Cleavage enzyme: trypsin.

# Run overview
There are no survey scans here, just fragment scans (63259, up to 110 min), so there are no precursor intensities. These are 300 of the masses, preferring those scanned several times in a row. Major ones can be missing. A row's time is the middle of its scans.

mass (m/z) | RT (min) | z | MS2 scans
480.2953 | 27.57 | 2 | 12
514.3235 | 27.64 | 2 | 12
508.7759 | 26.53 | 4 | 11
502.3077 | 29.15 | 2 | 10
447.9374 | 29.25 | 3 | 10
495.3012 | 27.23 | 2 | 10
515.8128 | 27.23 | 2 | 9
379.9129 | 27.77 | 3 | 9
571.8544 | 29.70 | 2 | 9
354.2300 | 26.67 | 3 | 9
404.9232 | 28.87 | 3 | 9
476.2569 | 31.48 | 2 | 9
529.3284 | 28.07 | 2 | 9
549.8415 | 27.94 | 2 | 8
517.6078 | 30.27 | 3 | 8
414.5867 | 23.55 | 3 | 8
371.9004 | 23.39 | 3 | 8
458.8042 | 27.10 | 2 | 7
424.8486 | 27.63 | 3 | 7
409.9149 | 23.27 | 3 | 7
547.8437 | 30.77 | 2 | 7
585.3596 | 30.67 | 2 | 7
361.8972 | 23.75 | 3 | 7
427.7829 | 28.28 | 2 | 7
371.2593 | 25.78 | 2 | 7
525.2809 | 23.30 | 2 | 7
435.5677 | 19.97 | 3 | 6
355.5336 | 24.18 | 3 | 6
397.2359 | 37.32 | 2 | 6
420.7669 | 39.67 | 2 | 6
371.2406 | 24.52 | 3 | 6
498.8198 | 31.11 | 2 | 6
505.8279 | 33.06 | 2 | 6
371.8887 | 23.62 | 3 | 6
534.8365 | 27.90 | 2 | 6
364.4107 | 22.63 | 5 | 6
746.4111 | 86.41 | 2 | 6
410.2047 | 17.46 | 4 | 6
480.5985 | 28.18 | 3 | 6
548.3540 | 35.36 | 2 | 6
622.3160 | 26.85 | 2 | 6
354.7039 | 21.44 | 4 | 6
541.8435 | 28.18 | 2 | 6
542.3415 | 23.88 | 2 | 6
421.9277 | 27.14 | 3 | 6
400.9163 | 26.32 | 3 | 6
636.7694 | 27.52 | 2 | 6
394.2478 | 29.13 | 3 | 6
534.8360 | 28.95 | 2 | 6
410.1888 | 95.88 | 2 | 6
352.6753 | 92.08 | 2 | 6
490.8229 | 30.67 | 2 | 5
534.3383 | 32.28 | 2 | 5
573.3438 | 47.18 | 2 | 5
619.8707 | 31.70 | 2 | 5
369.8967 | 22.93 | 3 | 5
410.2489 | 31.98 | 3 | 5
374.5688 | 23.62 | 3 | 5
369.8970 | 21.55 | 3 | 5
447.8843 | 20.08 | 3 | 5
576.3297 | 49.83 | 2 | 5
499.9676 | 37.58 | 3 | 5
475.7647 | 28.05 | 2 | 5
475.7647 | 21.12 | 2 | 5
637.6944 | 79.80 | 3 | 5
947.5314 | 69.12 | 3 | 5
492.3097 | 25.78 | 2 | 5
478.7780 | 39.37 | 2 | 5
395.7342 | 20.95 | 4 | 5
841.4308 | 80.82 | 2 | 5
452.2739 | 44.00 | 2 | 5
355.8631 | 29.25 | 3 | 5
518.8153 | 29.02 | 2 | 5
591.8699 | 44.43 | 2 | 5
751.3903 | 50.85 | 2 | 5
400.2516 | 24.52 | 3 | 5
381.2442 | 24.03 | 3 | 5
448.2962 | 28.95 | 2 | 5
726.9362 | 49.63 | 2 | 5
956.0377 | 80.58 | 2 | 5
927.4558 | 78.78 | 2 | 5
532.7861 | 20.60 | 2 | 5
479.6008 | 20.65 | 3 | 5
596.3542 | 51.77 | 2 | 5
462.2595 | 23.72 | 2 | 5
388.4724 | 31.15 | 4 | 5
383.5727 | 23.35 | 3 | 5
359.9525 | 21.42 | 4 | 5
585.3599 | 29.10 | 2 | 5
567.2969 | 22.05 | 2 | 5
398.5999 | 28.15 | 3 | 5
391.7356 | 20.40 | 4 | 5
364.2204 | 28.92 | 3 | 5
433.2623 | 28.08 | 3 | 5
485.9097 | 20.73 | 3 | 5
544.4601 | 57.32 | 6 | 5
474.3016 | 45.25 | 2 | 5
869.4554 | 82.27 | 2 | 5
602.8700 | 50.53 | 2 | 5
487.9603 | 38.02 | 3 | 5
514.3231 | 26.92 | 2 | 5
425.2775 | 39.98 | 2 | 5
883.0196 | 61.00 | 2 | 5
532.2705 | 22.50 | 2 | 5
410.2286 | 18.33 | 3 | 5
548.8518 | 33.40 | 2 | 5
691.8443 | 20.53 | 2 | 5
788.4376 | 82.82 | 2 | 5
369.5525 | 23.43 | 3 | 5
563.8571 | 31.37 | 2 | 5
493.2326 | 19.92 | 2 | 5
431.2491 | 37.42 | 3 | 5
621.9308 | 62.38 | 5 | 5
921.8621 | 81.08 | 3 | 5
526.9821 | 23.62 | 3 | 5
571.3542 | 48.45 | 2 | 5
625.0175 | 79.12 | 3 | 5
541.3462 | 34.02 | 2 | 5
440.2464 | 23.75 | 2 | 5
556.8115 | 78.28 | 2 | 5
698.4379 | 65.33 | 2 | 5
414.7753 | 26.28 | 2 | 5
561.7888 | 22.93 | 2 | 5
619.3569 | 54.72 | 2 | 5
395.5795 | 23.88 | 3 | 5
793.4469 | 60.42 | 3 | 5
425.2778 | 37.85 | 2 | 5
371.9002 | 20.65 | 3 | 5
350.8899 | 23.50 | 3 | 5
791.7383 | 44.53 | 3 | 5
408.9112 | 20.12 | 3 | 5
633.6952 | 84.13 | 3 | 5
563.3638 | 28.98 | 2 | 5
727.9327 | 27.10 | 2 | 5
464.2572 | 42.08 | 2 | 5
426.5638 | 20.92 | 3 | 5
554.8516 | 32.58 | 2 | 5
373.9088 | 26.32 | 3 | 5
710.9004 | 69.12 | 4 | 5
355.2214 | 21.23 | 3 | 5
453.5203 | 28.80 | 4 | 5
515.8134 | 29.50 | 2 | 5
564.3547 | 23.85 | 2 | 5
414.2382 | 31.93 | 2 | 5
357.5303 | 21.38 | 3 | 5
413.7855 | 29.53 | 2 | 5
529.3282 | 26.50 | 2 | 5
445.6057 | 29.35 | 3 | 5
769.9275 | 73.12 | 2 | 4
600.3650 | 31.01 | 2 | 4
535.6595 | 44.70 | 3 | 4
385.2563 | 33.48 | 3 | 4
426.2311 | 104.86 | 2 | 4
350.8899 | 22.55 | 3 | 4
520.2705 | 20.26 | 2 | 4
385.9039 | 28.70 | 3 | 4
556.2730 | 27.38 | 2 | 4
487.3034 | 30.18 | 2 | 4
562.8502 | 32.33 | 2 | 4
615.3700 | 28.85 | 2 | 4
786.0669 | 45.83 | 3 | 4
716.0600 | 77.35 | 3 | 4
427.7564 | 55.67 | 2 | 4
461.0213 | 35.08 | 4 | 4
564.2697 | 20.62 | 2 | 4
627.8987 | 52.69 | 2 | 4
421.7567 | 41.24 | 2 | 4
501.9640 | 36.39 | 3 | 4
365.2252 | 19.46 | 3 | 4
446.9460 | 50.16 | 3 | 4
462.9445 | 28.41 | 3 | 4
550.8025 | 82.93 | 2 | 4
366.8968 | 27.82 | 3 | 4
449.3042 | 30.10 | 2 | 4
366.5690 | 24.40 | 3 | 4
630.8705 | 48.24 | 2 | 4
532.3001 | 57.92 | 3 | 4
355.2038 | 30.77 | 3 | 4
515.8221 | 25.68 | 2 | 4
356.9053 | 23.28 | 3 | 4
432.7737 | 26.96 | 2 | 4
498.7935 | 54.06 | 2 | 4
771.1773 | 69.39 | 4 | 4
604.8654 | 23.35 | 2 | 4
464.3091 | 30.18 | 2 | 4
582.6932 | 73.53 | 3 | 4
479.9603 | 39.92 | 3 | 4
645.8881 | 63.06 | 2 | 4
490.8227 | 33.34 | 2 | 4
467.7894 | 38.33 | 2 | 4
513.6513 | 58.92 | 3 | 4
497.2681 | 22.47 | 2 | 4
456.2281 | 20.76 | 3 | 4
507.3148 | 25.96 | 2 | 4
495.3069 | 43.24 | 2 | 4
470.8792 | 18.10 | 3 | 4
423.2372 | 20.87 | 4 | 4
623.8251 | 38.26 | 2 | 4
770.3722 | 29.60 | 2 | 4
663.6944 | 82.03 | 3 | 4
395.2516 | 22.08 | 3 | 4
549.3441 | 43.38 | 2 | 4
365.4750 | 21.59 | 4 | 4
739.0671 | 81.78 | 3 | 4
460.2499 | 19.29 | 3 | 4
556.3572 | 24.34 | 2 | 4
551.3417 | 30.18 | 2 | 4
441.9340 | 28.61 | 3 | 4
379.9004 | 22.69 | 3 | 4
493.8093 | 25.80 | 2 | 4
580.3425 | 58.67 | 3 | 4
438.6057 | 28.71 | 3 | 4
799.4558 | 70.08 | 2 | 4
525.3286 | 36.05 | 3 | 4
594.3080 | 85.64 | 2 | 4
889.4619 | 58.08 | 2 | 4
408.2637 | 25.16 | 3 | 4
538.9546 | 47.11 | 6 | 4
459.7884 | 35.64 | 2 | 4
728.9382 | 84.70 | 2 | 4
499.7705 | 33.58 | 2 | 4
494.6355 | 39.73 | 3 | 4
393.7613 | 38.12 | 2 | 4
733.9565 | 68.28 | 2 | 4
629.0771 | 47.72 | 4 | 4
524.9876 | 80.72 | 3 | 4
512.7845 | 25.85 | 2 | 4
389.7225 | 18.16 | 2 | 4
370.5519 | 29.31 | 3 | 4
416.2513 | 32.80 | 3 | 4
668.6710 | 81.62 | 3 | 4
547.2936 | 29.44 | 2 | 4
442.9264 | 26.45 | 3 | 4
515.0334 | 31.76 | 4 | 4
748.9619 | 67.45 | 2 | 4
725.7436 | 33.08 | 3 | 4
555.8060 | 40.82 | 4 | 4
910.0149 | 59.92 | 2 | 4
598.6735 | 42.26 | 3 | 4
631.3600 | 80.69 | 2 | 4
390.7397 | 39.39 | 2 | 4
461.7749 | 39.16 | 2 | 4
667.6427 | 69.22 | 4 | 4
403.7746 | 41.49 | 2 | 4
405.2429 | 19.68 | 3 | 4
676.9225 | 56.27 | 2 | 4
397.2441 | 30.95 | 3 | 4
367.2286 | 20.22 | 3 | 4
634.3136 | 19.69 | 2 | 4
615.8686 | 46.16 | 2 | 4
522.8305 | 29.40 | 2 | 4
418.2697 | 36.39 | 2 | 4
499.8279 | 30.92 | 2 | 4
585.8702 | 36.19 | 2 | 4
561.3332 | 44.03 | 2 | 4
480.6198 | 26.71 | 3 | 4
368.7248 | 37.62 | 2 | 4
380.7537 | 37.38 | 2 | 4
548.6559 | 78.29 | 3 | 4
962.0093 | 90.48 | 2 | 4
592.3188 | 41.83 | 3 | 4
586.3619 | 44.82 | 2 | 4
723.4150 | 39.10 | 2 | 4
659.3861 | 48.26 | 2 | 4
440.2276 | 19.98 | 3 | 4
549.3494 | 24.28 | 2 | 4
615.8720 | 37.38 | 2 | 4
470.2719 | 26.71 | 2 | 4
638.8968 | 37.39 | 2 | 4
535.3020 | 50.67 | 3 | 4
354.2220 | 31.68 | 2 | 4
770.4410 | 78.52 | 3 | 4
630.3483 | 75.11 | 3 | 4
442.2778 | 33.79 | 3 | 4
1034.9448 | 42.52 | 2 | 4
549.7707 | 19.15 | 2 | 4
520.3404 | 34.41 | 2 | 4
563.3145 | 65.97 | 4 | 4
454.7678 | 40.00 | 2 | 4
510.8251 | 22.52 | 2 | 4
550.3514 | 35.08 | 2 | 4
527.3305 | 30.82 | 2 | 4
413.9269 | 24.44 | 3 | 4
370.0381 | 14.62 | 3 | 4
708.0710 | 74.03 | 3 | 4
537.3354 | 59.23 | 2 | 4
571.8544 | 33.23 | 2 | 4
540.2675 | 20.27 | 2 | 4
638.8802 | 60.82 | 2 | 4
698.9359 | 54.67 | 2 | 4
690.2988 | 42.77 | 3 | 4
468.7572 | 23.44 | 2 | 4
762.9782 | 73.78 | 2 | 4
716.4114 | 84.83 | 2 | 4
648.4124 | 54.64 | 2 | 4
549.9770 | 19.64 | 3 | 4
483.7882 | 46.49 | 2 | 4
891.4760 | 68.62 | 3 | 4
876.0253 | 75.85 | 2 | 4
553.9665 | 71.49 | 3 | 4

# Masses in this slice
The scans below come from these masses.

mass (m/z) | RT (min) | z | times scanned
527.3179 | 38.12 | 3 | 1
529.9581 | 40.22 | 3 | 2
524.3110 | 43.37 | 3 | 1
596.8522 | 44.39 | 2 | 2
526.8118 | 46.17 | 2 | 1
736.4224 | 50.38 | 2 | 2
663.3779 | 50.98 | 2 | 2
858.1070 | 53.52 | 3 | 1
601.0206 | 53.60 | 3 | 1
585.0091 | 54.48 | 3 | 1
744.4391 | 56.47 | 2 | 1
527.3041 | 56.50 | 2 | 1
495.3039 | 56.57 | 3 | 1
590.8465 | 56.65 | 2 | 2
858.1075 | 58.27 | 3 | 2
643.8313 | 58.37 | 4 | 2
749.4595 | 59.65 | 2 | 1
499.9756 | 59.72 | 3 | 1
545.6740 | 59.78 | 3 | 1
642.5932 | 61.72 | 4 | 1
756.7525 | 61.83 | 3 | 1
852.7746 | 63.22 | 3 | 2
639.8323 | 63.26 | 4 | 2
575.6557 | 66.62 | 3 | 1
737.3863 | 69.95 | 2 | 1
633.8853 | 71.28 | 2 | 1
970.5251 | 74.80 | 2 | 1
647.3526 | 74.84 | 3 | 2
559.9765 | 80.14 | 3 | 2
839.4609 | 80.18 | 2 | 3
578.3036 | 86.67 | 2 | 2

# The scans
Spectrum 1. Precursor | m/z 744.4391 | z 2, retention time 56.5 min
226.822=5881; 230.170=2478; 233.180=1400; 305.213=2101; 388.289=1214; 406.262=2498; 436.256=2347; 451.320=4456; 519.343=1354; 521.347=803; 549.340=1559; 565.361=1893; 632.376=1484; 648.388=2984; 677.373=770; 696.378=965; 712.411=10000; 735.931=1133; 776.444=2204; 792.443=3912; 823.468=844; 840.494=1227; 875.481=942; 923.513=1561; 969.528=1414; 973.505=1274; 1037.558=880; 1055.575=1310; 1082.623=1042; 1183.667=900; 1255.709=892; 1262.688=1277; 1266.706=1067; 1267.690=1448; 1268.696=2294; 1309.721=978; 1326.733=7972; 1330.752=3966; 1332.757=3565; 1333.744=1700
Best candidate: [+304.2071]-TIEQFNK[+304.2071]
Match confidence: 99%
Ion assignments:
tag ion	305.213
b1	406.262
y1	451.320
b2	519.343
y2	565.361
b3	648.388
precursor-NH3²⁺	735.931
b4	776.444
y4-NH3	823.468
y4	840.494
b5	923.513
y5	969.528
b6	1037.558
y6	1082.623

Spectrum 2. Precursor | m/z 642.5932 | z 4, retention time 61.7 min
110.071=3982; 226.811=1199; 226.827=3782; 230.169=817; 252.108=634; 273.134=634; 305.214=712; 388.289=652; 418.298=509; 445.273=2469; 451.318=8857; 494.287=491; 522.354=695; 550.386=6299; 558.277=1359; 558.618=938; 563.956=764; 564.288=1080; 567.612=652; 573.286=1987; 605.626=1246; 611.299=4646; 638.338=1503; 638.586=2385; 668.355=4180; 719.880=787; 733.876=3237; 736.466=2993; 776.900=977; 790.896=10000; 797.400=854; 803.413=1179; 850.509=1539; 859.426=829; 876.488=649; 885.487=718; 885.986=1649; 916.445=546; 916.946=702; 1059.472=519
Best candidate: [+304.2071]-ISRLDSETEMNHNWVK[+304.2071]
Match confidence: 99%
Ion assignments:
immonium H	110.071
internal NH	252.108
tag ion	305.214
b1	418.298
b5²⁺	445.273
y1	451.318
y5²⁺	494.287
y2	550.386
b12³⁺	573.286
b13³⁺	611.299
precursor-NH3⁴⁺	638.338
precursor-NH3⁴⁺ isotope	638.586
b9²⁺	668.355
b10²⁺	733.876
y3	736.466
b11²⁺	790.896
y4	850.509
b12²⁺	859.426
b13²⁺	916.445
b13²⁺ isotope	916.946

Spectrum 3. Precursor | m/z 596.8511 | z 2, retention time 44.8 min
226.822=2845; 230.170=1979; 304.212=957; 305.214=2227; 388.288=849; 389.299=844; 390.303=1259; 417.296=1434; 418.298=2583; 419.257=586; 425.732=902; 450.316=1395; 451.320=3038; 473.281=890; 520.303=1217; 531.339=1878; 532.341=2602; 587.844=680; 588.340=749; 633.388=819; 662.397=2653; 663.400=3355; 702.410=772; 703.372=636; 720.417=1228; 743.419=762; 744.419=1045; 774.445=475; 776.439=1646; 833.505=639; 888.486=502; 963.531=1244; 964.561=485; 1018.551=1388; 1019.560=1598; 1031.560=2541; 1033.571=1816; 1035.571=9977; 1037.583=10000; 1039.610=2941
Best candidate: [+304.2071]-NTLSLQGR
Match confidence: 90%
Ion assignments:
tag ion	305.214
b1	419.257
y4	473.281
b2	520.303
precursor-H2O²⁺	587.844
precursor-NH3²⁺	588.340
b3	633.388
b4-H2O	702.410
b4	720.417
y7	774.445
b5	833.505

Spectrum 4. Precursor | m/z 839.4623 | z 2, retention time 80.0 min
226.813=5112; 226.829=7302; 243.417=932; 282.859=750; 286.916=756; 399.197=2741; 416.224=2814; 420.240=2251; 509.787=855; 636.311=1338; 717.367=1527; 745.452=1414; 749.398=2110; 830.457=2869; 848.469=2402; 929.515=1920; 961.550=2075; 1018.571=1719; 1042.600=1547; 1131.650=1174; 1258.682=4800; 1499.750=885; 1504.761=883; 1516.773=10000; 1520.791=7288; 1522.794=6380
Best candidate: [+304.2071]-DSEIVLGLMPGSR
Match confidence: 99%
Ion assignments:
y4-NH3	399.197
y4	416.224
b1	420.240
b3	636.311
y7	717.367
b4	749.398
y8	830.457
b5	848.469
y9	929.515
b6	961.550
b7	1018.571
y10	1042.600
b8	1131.650
y12	1258.682

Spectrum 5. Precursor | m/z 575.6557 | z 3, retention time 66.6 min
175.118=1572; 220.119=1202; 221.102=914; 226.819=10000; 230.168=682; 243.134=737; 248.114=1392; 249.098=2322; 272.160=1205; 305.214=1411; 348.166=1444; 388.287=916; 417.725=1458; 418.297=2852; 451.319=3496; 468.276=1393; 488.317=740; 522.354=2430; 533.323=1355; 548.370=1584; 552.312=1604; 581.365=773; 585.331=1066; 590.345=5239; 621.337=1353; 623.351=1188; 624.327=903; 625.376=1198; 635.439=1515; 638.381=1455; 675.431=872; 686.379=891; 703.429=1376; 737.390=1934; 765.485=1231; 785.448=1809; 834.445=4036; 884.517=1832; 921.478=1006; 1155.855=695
Best candidate: [+304.2071]-IN[+0.9840]GITSPNAYTLR
Match confidence: 99%
Ion assignments:
y1	175.118
internal GIT	272.160
tag ion	305.214
y7²⁺	417.725
b1	418.297
b2	533.323
y4	552.312
b3	590.345
y5	623.351
a4	675.431
b4	703.429
y6	737.390
y7	834.445
y8	921.478

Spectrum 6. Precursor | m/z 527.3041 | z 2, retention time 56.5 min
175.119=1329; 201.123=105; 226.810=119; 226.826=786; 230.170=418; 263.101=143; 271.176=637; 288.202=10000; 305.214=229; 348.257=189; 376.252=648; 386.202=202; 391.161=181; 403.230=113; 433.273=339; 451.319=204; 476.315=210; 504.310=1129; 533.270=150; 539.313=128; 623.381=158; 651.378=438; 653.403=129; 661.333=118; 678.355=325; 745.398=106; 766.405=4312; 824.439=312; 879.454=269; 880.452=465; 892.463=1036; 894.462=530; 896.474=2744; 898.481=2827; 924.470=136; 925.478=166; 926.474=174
Best candidate: [+304.2071]-AGAFDLR
Match confidence: 99%
Ion assignments:
y1	175.119
internal FD	263.101
y2-NH3	271.176
y2	288.202
tag ion	305.214
a1	348.257
b1	376.252
y3-NH3	386.202
internal GAFD	391.161
y3	403.230
b2	433.273
a3	476.315
b3	504.310
y4-NH3	533.270
a4	623.381
b4	651.378
y6-NH3	661.333
y6	678.355
b5	766.405

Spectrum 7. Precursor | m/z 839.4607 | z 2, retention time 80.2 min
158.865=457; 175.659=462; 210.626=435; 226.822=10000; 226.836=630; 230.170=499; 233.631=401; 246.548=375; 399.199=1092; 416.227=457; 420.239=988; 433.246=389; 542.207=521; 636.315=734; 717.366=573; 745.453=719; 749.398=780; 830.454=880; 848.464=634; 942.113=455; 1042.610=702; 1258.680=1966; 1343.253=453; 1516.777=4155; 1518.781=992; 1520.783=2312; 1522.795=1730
The same precursor as scan 4 and at about the same time. Recurring here: that scan's b3, b4, b5, y4, y7, y8, y10 and y12.
Best candidate: [+304.2071]-DSEIVLGLMPGSR
Match confidence: 99%
Ion assignments:
y4-NH3	399.199
y4	416.227
b1	420.239
b3	636.315
y7	717.366
b4	749.398
y8	830.454
b5	848.464
y10	1042.610
y12	1258.680

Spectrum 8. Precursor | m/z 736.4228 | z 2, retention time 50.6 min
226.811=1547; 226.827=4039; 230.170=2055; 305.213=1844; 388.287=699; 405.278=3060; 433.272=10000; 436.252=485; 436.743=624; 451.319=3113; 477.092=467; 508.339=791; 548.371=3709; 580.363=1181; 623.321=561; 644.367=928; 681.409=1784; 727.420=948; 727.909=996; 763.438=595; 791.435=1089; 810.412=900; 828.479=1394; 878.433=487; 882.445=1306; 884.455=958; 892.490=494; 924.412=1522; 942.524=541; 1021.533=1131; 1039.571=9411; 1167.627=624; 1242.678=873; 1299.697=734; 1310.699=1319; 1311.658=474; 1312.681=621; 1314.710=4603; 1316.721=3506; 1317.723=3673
Best candidate: [+304.2071]-QPNFTEK[+304.2071]
Match confidence: 99%
Ion assignments:
tag ion	305.213
a1	405.278
b1	433.272
y1	451.319
y2	580.363
b3	644.367
y3	681.409
precursor-H2O²⁺	727.420
precursor-NH3²⁺	727.909
a4	763.438
b4	791.435
y4	828.479
b5	892.490
y5	942.524
b6	1021.533
y6	1039.571

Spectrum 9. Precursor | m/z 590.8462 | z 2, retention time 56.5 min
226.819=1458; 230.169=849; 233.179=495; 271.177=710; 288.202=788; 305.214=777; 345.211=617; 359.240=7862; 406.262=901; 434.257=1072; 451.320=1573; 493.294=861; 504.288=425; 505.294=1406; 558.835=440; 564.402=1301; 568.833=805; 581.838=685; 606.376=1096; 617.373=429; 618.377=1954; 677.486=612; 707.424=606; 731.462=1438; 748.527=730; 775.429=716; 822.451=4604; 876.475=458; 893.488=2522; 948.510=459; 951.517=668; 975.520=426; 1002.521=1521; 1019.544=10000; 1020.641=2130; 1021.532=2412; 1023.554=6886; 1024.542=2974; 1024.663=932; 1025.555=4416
Best candidate: [+304.2071]-TSLTDALR
Match confidence: 99%
Ion assignments:
y2-NH3	271.177
y2	288.202
tag ion	305.214
y3	359.240
b1	406.262
b2	493.294
precursor-H2O²⁺	581.838
b3	606.376
b4	707.424
y7	775.429
b5	822.451
b6	893.488

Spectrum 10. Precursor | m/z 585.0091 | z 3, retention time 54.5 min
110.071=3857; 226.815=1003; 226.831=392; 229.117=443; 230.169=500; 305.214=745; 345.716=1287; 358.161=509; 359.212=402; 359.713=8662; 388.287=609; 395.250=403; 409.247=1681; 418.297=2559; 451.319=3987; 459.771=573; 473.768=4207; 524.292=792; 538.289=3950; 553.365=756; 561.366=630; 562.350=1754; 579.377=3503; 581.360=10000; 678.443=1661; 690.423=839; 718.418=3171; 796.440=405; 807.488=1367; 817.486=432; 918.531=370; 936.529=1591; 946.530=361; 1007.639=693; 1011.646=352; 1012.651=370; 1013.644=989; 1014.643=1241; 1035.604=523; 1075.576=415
Best candidate: [+304.2071]-LYHVEEVQK[+304.2071]
Match confidence: 99%
Ion assignments:
immonium H	110.071
internal VE	229.117
tag ion	305.214
internal VEE	358.161
b3²⁺	359.713
b4²⁺	409.247
b1	418.297
y1	451.319
b5²⁺	473.768
b6²⁺	538.289
a2	553.365
y2-H2O	561.366
y2-NH3	562.350
y2	579.377
b2	581.360
y3	678.443
a3	690.423
b3	718.418
y4	807.488
b4	817.486
a5	918.531
y5	936.529
b5	946.530
y6	1035.604
b6	1075.576

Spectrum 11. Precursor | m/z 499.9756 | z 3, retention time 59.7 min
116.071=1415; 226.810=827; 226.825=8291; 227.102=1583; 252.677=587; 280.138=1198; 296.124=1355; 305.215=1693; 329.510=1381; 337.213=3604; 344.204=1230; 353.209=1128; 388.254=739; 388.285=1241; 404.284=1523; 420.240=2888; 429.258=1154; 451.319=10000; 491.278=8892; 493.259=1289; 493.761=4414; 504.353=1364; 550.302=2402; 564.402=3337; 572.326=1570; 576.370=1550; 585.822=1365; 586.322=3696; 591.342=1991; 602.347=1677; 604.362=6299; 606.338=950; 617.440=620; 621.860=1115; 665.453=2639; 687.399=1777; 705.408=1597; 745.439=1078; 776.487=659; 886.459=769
Best candidate: [+304.2071]-DAITQTLK[+304.2071]
Match confidence: 99%
Ion assignments:
tag ion	305.215
y4-H2O²⁺	388.254
b1	420.240
y1	451.319
b2	491.278
y2	564.402
a3	576.370
b3	604.362
y3	665.453
b4-H2O	687.399
b4	705.408
y4-NH3	776.487

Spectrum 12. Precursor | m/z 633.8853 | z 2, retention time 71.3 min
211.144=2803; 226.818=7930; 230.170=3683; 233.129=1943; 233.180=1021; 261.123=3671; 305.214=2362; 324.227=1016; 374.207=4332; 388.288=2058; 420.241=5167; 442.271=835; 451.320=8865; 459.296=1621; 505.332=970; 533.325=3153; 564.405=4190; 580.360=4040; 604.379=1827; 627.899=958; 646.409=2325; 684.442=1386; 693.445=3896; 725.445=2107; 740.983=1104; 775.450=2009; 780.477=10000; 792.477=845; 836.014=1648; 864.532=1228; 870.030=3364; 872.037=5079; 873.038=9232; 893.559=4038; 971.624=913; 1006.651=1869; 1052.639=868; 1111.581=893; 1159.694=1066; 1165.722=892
Best candidate: YPLISELK[+304.2071]
Match confidence: 99%
Ion assignments:
a2	233.129
b2	261.123
tag ion	305.214
internal PLI	324.227
b3	374.207
y1	451.320
y2	564.405
y3	693.445
y4	780.477
y5	893.559
y6	1006.651

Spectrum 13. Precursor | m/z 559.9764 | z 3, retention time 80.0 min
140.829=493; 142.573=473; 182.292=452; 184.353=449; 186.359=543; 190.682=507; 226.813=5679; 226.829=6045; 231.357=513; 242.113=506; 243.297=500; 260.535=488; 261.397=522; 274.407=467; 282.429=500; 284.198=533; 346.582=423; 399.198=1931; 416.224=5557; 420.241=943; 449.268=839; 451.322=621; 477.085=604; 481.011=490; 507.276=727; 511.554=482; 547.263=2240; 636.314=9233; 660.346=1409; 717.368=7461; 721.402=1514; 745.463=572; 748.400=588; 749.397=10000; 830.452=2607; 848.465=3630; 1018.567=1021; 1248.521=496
The same neutral mass as scan 7, at another charge and at about the same time. Recurring here: scan 7's b1, b3, b4, b5, y4, y7 and y8.
Best candidate: [+304.2071]-DSEIVLGLMPGSR
Match confidence: 99%
Ion assignments:
internal PGS	242.113
internal LGL	284.198
y4-NH3	399.198
y4	416.224
b1	420.241
b2	507.276
y5	547.263
b3	636.314
y6	660.346
y7	717.368
a4	721.402
b4	749.397
y8	830.452
b5	848.465
b7	1018.567

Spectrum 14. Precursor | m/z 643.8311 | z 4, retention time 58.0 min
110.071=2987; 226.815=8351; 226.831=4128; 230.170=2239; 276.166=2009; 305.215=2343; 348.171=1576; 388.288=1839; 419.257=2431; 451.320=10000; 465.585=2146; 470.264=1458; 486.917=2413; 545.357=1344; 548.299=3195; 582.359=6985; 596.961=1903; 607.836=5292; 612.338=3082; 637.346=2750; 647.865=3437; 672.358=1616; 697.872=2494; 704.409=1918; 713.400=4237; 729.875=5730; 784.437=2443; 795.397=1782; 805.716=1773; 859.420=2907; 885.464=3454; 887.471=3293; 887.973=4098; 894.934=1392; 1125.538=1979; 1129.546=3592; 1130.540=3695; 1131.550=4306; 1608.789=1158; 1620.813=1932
Best candidate: [+304.2071]-NEM[+15.9949]SK[+304.2071]EDMQAAMMK[+304.2071]
Match confidence: 99%
Ion assignments:
tag ion	305.215
b1	419.257
y1	451.320
b2	548.299
y2	582.359
b5²⁺	607.836
b6²⁺	672.358
y3	713.400
b7²⁺	729.875
y4	784.437
b8²⁺	795.397
b9²⁺	859.420
b10²⁺	894.934

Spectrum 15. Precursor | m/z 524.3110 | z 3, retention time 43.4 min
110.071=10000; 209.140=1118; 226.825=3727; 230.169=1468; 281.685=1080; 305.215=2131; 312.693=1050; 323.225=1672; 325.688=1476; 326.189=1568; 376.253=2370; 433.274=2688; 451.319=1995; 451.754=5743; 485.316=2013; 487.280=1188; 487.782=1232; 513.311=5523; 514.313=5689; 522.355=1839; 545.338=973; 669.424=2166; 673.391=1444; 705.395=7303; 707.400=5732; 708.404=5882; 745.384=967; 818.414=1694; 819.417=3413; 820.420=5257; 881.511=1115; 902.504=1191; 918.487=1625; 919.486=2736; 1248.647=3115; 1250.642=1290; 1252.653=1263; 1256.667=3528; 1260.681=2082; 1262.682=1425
Best candidate: [+304.2071]-TRQPDFAK[+304.2071]
Match confidence: 90%
Ion assignments:
b2²⁺	281.685
tag ion	305.215
y1	451.319
b5²⁺	451.754
y2	522.355
b2-NH3	545.338
y3	669.424
b3-NH3	673.391
y5	881.511
b5	902.504

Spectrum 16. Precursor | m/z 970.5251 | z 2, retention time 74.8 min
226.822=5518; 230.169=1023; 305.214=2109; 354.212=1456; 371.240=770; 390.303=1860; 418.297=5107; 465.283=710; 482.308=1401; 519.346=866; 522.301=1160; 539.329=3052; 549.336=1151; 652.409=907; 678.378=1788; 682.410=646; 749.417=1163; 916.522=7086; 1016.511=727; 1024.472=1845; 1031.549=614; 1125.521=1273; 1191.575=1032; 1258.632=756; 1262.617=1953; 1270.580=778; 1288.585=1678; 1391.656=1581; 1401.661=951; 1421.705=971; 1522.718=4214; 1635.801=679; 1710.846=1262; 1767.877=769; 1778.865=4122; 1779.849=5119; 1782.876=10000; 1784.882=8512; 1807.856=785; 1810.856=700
Best candidate: [+304.2071]-ITYLEQENYPPLR
Match confidence: 90%
Ion assignments:
tag ion	305.214
a1	390.303
b1	418.297
y4-NH3	465.283
y4	482.308
b2	519.346
b3	682.410
y8	1016.511
y10	1258.632
y11	1421.705
b11-NH3	1635.801

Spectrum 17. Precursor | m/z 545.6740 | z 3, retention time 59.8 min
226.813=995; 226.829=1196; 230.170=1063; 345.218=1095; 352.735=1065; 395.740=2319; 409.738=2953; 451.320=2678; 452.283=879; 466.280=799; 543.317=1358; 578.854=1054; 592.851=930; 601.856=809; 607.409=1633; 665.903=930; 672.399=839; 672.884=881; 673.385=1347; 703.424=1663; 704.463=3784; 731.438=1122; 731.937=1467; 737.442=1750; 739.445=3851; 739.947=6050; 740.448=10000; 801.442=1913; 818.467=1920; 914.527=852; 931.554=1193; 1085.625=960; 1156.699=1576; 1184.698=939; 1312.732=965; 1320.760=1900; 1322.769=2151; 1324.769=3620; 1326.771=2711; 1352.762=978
Best candidate: [+304.2071]-LRDELPGVK[+304.2071]
Match confidence: 99%
Ion assignments:
b3²⁺	345.218
y4²⁺	352.735
b4²⁺	409.738
y1	451.320
b5²⁺	466.280
b7²⁺	543.317
b8²⁺	592.851
y3	607.409
b3-NH3	672.399
y4	704.463
b4-NH3	801.442
b4	818.467
b5-NH3	914.527
b5	931.554
b7	1085.625
a8	1156.699
b8	1184.698

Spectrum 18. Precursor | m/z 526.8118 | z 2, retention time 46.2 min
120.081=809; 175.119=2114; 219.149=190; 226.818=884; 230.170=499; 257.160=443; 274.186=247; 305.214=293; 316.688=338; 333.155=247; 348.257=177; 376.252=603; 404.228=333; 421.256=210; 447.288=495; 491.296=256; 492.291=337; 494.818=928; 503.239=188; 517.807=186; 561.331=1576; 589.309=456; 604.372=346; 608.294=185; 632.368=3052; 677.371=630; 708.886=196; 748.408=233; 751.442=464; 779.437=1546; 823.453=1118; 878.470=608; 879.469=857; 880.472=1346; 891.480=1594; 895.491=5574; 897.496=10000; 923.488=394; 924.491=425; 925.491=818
Best candidate: [+304.2071]-AANAFVR
Match confidence: 99%
Ion assignments:
immonium F	120.081
y1	175.119
y2-NH3	257.160
y2	274.186
tag ion	305.214
internal NAF	333.155
a1	348.257
b1	376.252
y3-NH3	404.228
y3	421.256
b2	447.288
y4	492.291
precursor-H2O²⁺	517.807
b3	561.331
y5-NH3	589.309
a4	604.372
b4	632.368
y6	677.371
a5	751.442
b5	779.437

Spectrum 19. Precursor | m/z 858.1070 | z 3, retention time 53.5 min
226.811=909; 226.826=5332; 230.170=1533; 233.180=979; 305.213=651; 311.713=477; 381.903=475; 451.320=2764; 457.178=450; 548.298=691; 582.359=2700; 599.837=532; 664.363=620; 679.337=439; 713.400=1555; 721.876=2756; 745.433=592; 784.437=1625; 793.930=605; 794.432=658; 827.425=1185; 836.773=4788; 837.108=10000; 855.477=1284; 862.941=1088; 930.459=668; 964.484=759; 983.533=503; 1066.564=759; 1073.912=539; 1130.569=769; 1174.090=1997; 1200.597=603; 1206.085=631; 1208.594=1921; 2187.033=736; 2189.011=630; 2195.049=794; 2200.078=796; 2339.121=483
Same neutral mass as scan 14, at another charge, but 4 min earlier. A modification may sit on another residue here, which would move the fragments between the two sites. Recurring here: scan 14's b2, y1, y2, y3 and y4.
Best candidate: [+304.2071]-NEMSK[+304.2071]EDM[+15.9949]QAAMMK[+304.2071]
Match confidence: 99%
Ion assignments:
tag ion	305.213
y1	451.320
b2	548.298
y2	582.359
b5²⁺	599.837
b6²⁺	664.363
b3	679.337
y3	713.400
b7²⁺	721.876
y4	784.437
precursor-CH4SO³⁺	836.773
precursor-CH4SO³⁺ isotope	837.108
y5	855.477
b11²⁺	930.459
y6	983.533
y7-CH4SO	1066.564
y7	1130.569

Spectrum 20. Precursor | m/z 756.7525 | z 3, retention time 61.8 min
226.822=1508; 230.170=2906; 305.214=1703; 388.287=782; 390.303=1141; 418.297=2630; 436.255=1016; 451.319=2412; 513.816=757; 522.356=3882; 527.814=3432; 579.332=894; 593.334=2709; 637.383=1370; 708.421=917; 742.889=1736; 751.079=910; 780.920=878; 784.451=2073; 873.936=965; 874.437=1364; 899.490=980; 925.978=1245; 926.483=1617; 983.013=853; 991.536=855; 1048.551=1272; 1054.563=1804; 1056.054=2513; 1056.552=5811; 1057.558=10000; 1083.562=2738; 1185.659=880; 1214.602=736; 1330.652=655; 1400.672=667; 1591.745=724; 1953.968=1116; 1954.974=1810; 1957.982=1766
Best candidate: [+304.2071]-IPNYRDLTPADEQK[+304.2071]
Match confidence: 90%
Ion assignments:
tag ion	305.214
a1	390.303
b1	418.297
y1	451.319
y3	708.421
precursor-NH3³⁺	751.079
b11²⁺	780.920
y13²⁺	925.978
y13²⁺ isotope	926.483
y6	991.536
Likely co-fragmented peptide: [+304.2071]-MK[+304.2071]GEMPSDFDAK[+304.2071], charge 3, m/z 756.74; its peaks: y2 522.356, y3 637.383, y4 784.451, y7 1083.562, b5 1185.659, y8 1214.602, y10 1400.672

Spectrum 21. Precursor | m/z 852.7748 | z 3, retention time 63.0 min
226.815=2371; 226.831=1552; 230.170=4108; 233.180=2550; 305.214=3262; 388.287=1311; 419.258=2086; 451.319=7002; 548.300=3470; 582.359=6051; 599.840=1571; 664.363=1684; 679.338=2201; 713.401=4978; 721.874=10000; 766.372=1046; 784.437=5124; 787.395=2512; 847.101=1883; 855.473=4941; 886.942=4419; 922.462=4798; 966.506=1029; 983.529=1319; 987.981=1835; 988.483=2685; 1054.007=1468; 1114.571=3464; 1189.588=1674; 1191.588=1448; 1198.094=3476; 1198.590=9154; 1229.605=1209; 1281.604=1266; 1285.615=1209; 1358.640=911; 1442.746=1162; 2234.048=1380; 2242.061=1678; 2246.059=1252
Compared with scan 14, the neutral mass is about 15.99 Da lighter. Shared peaks include scan 14's b1, b2, y1, y2, y3 and y4. Moved by the same mass, divided by the ion's charge: that scan's b5²⁺ to 599.840, b6²⁺ to 664.363, b7²⁺ to 721.874, b8²⁺ to 787.395, b10²⁺ to 886.942.
Best candidate: [+304.2071]-NEMSK[+304.2071]EDMQAAMMK[+304.2071]
Match confidence: 99%
Ion assignments:
tag ion	305.214
b1	419.258
y1	451.319
b2	548.300
y2	582.359
b5²⁺	599.840
b6²⁺	664.363
b3	679.338
y3	713.401
b7²⁺	721.874
b4	766.372
y4	784.437
b8²⁺	787.395
precursor-NH3³⁺	847.101
y5	855.473
b10²⁺	886.942
b11²⁺	922.462
y6-NH3	966.506
y6	983.529
b12²⁺	987.981
b12²⁺ isotope	988.483
y7	1114.571
y8	1229.605
y9	1358.640
b7	1442.746

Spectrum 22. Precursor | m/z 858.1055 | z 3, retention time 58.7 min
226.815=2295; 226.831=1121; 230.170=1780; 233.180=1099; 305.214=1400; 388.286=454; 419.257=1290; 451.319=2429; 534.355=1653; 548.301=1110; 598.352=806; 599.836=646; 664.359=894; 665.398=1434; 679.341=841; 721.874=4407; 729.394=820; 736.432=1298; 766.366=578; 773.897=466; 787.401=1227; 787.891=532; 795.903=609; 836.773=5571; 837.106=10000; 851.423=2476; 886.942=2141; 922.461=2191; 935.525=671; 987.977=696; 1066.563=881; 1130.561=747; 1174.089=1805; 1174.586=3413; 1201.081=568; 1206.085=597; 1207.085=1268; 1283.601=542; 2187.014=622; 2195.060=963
The same neutral mass as scan 14, in a different charge state. A modification may sit on another residue here, which would move the fragments between the two sites. Recurring here: scan 14's b1, b2 and y1.
Best candidate: [+304.2071]-NEMSK[+304.2071]EDMQAAMM[+15.9949]K[+304.2071]
Match confidence: 98%
Ion assignments:
tag ion	305.214
b1	419.257
y1	451.319
y2-CH4SO	534.355
b2	548.301
y2	598.352
b5²⁺	599.836
b6²⁺	664.359
y3-CH4SO	665.398
b3	679.341
b7²⁺	721.874
y3	729.394
y4-CH4SO	736.432
b4	766.366
b8²⁺	787.401
precursor-CH4SO³⁺	836.773
precursor-CH4SO³⁺ isotope	837.106
b9²⁺	851.423
b10²⁺	886.942
b11²⁺	922.461
y6-CH4SO	935.525
b12²⁺	987.977
y7-CH4SO	1066.563
y7	1130.561

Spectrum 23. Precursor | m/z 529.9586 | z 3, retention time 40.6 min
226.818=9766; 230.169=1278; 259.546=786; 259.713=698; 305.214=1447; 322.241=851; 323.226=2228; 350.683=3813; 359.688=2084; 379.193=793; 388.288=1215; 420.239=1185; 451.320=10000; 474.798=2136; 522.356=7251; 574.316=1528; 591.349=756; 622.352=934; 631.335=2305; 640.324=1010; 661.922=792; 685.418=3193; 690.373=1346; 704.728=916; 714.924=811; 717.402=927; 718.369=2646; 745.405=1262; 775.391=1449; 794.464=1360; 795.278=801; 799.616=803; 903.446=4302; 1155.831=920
Best candidate: [+304.2071]-Q[-17.0265]TGGSGQYAK[+304.2071]
Match confidence: 70%
Ion assignments:
tag ion	305.214
y1	451.320
y2	522.356
b3	574.316
b4	631.335
y3	685.418
a5	690.373
b5	718.369
b6	775.391
b7	903.446

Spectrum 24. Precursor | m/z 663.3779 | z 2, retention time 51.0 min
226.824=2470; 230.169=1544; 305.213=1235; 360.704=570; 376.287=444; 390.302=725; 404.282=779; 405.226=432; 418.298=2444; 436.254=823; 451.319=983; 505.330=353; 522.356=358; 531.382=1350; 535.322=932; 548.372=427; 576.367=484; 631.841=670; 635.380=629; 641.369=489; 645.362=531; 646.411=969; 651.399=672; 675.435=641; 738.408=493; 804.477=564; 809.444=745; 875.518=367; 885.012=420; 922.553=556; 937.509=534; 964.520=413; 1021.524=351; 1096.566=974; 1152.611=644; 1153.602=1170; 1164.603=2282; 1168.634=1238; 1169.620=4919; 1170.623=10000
Best candidate: [+304.2071]-GAFTGAQTLR
Match confidence: 90%
Ion assignments:
tag ion	305.213
y6	645.362
b5	738.408
b6	809.444
b7	937.509
y9	964.520
b8-NH3	1021.524

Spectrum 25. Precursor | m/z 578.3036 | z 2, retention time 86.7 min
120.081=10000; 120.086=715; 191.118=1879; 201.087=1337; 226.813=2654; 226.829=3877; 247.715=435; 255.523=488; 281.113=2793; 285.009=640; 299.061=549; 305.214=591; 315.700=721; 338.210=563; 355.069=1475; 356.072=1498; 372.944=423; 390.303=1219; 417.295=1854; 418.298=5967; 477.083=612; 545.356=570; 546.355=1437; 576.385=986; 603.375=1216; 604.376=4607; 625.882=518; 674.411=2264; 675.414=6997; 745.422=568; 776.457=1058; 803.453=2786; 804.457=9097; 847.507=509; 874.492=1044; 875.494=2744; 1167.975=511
Best candidate: [+304.2071]-IWAEAFD
Match confidence: 95%
Ion assignments:
immonium F	120.081
internal AE	201.087
y2	281.113
tag ion	305.214
a1	390.303
b1	418.298
a2	576.385
b2	604.376
b3	675.414
a4	776.457
b4	804.457
b5	875.494

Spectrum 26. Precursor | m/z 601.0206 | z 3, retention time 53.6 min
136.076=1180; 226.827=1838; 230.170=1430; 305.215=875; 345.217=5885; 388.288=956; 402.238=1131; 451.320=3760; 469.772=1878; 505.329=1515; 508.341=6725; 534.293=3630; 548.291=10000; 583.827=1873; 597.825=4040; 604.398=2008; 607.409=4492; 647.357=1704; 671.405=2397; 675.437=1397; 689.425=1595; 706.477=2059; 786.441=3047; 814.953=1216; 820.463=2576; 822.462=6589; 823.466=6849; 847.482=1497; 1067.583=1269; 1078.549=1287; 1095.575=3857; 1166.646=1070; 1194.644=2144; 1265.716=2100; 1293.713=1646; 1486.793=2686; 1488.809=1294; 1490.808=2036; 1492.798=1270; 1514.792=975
Best candidate: [+304.2071]-RIDNYEVVGK[+304.2071]
Match confidence: 99%
Ion assignments:
immonium Y	136.076
tag ion	305.215
b3²⁺	345.217
b4²⁺	402.238
y1	451.320
y2	508.341
b6²⁺	548.291
b7²⁺	597.825
y3	607.409
b8²⁺	647.357
b3	689.425
y4	706.477
b4-NH3	786.441
a6	1067.583
b6-NH3	1078.549
b6	1095.575
a7	1166.646
b7	1194.644
a8	1265.716
b8	1293.713

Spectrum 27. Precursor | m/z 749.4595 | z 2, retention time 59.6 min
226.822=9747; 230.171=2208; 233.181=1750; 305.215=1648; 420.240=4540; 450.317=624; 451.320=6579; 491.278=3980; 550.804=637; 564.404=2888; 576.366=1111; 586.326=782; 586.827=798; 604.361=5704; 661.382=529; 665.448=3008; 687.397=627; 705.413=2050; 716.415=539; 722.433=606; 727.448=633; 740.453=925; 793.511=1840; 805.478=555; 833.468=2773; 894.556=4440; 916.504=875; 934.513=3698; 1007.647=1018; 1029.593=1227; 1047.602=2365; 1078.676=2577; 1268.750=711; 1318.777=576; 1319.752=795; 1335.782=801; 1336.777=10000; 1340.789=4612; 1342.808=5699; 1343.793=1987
The same neutral mass as scan 11, at another charge and at about the same time. Recurring here: scan 11's b1, b2, b3, b4, y1, y2 and y3.
Best candidate: [+304.2071]-DAITQTLK[+304.2071]
Match confidence: 99%
Ion assignments:
tag ion	305.215
b1	420.240
y1	451.320
b2	491.278
y2	564.404
a3	576.366
b3	604.361
y3	665.448
b4-H2O	687.397
b4	705.413
precursor-H2O²⁺	740.453
y4	793.511
a5	805.478
b5	833.468
y5	894.556
b6-H2O	916.504
b6	934.513
y6	1007.647
b7-H2O	1029.593
b7	1047.602
y7	1078.676

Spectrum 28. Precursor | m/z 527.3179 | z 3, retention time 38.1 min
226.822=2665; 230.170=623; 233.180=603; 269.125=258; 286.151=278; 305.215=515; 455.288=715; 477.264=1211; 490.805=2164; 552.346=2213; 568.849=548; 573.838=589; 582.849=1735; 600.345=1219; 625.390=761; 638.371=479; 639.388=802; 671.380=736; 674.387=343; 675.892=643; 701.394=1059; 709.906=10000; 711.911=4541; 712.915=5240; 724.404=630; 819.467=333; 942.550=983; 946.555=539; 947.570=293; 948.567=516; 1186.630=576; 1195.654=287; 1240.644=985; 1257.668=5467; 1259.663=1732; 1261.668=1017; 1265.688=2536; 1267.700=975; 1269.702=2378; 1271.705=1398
Best candidate: [+304.2071]-GDK[+304.2071]APSIQR
Match confidence: 99%
Ion assignments:
y2-NH3	286.151
tag ion	305.215
b3²⁺	455.288
b2	477.264
b4²⁺	490.805
y7²⁺	552.346
b6-H2O²⁺	573.838
b6²⁺	582.849
y5	600.345
b7²⁺	639.388
y6	671.380

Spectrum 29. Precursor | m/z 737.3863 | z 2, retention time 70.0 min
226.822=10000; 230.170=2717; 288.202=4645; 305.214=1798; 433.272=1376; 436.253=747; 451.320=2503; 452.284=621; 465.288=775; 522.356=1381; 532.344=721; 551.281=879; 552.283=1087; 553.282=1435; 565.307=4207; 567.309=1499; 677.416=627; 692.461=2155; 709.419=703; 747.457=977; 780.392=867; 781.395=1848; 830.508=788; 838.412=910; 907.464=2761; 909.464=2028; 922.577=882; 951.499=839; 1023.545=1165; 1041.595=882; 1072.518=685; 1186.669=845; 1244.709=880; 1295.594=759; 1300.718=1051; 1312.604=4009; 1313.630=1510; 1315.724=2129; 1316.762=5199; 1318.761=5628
Best candidate: [+304.2071]-FDLNDYVQR
Match confidence: 95%
Ion assignments:
tag ion	305.214
b1	452.284
y4	565.307
b2	567.309
y7	907.464
b5	909.464
b6	1072.518

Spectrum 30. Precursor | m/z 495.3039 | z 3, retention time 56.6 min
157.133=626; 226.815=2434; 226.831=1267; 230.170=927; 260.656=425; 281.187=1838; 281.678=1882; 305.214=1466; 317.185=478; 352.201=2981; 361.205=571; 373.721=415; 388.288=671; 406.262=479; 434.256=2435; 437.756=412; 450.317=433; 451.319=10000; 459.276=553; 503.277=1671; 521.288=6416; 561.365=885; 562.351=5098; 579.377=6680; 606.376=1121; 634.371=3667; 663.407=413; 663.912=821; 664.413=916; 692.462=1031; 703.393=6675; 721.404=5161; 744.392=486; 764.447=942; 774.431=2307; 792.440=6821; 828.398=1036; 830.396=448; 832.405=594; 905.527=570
Best candidate: [+304.2071]-ESISALQK[+304.2071]
Match confidence: 99%
Ion assignments:
y2-NH3²⁺	281.678
tag ion	305.214
a1	406.262
b1	434.256
y1	451.319
b2-H2O	503.277
b2	521.288
y2-H2O	561.365
y2-NH3	562.351
y2	579.377
a3	606.376
b3	634.371
y3	692.462
b4-H2O	703.393
b4	721.404
a5	764.447
b5-H2O	774.431
b5	792.440
b6	905.527

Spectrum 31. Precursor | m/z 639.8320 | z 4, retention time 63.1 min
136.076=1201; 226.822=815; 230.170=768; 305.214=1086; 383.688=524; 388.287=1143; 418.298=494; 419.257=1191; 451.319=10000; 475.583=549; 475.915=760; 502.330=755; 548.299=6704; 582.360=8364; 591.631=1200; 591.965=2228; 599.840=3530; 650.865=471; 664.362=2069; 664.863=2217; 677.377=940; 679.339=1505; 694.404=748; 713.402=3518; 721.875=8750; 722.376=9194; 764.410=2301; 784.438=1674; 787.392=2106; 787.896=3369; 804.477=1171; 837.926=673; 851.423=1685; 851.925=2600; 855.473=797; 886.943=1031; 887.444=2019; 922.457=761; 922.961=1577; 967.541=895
The same neutral mass as scan 21, in a different charge state and at about the same time. The peaks in common include that scan's b8²⁺, b10²⁺, b11²⁺, y1, y2, y3, y4 and y5.
Best candidate: [+304.2071]-NEMSK[+304.2071]EDMQAAMMK[+304.2071]
Match confidence: 99%
Ion assignments:
tag ion	305.214
b1	419.257
y1	451.319
b2	548.299
y2	582.360
b5²⁺	599.840
b6²⁺	664.362
b6²⁺ isotope	664.863
internal K[+304.2071]ED	677.377
b3	679.339
y3	713.402
b7²⁺	721.875
b7²⁺ isotope	722.376
internal SK[+304.2071]ED	764.410
y4	784.438
b8²⁺	787.392
b8²⁺ isotope	787.896
b9²⁺	851.423
b9²⁺ isotope	851.925
y5	855.473
b10²⁺	886.943
b10²⁺ isotope	887.444
b11²⁺	922.457
b11²⁺ isotope	922.961

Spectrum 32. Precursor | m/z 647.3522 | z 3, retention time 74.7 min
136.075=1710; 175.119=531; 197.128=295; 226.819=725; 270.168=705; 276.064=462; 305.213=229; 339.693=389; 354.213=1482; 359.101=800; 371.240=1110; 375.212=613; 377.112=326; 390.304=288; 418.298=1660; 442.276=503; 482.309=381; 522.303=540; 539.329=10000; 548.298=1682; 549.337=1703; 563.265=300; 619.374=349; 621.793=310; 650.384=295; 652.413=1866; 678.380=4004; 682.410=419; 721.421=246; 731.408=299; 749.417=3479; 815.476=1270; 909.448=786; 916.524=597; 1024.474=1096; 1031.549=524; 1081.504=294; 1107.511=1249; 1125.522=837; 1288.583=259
The same neutral mass as scan 16, at another charge and at about the same time. Recurring here: scan 16's b1, b3 and y4.
Best candidate: [+304.2071]-ITYLEQENYPPLR
Match confidence: 90%
Ion assignments:
immonium Y	136.075
y1	175.119
tag ion	305.213
a1	390.304
b1	418.298
y4	482.309
b3	682.410

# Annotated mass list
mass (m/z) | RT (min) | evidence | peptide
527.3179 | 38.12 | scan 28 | [+304.2071]-GDK[+304.2071]APSIQR
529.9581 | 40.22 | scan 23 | [+304.2071]-Q[-17.0265]TGGSGQYAK[+304.2071] (uncertain)
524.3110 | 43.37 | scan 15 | [+304.2071]-TRQPDFAK[+304.2071]
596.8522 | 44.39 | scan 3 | [+304.2071]-NTLSLQGR
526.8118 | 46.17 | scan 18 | [+304.2071]-AANAFVR
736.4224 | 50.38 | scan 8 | [+304.2071]-QPNFTEK[+304.2071]
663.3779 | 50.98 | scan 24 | [+304.2071]-GAFTGAQTLR
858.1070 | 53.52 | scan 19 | [+304.2071]-NEMSK[+304.2071]EDM[+15.9949]QAAMMK[+304.2071]
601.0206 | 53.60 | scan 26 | [+304.2071]-RIDNYEVVGK[+304.2071]
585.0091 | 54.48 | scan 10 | [+304.2071]-LYHVEEVQK[+304.2071]
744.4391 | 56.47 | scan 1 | [+304.2071]-TIEQFNK[+304.2071]
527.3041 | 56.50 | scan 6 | [+304.2071]-AGAFDLR
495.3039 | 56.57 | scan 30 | [+304.2071]-ESISALQK[+304.2071]
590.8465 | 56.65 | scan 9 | [+304.2071]-TSLTDALR
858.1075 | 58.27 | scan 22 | [+304.2071]-NEMSK[+304.2071]EDMQAAMM[+15.9949]K[+304.2071]
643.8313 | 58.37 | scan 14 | [+304.2071]-NEM[+15.9949]SK[+304.2071]EDMQAAMMK[+304.2071]
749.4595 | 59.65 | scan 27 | [+304.2071]-DAITQTLK[+304.2071]
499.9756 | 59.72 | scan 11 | [+304.2071]-DAITQTLK[+304.2071]
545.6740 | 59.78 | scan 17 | [+304.2071]-LRDELPGVK[+304.2071]
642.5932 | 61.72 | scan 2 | [+304.2071]-ISRLDSETEMNHNWVK[+304.2071]
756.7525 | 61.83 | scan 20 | [+304.2071]-IPNYRDLTPADEQK[+304.2071]
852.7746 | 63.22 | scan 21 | [+304.2071]-NEMSK[+304.2071]EDMQAAMMK[+304.2071]
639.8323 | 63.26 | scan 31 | [+304.2071]-NEMSK[+304.2071]EDMQAAMMK[+304.2071]
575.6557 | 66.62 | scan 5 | [+304.2071]-IN[+0.9840]GITSPNAYTLR
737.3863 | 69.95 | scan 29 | [+304.2071]-FDLNDYVQR
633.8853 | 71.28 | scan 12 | YPLISELK[+304.2071]
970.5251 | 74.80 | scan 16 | [+304.2071]-ITYLEQENYPPLR
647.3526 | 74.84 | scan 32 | [+304.2071]-ITYLEQENYPPLR
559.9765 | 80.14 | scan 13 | [+304.2071]-DSEIVLGLMPGSR
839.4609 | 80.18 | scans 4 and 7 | [+304.2071]-DSEIVLGLMPGSR
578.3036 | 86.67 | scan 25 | [+304.2071]-IWAEAFD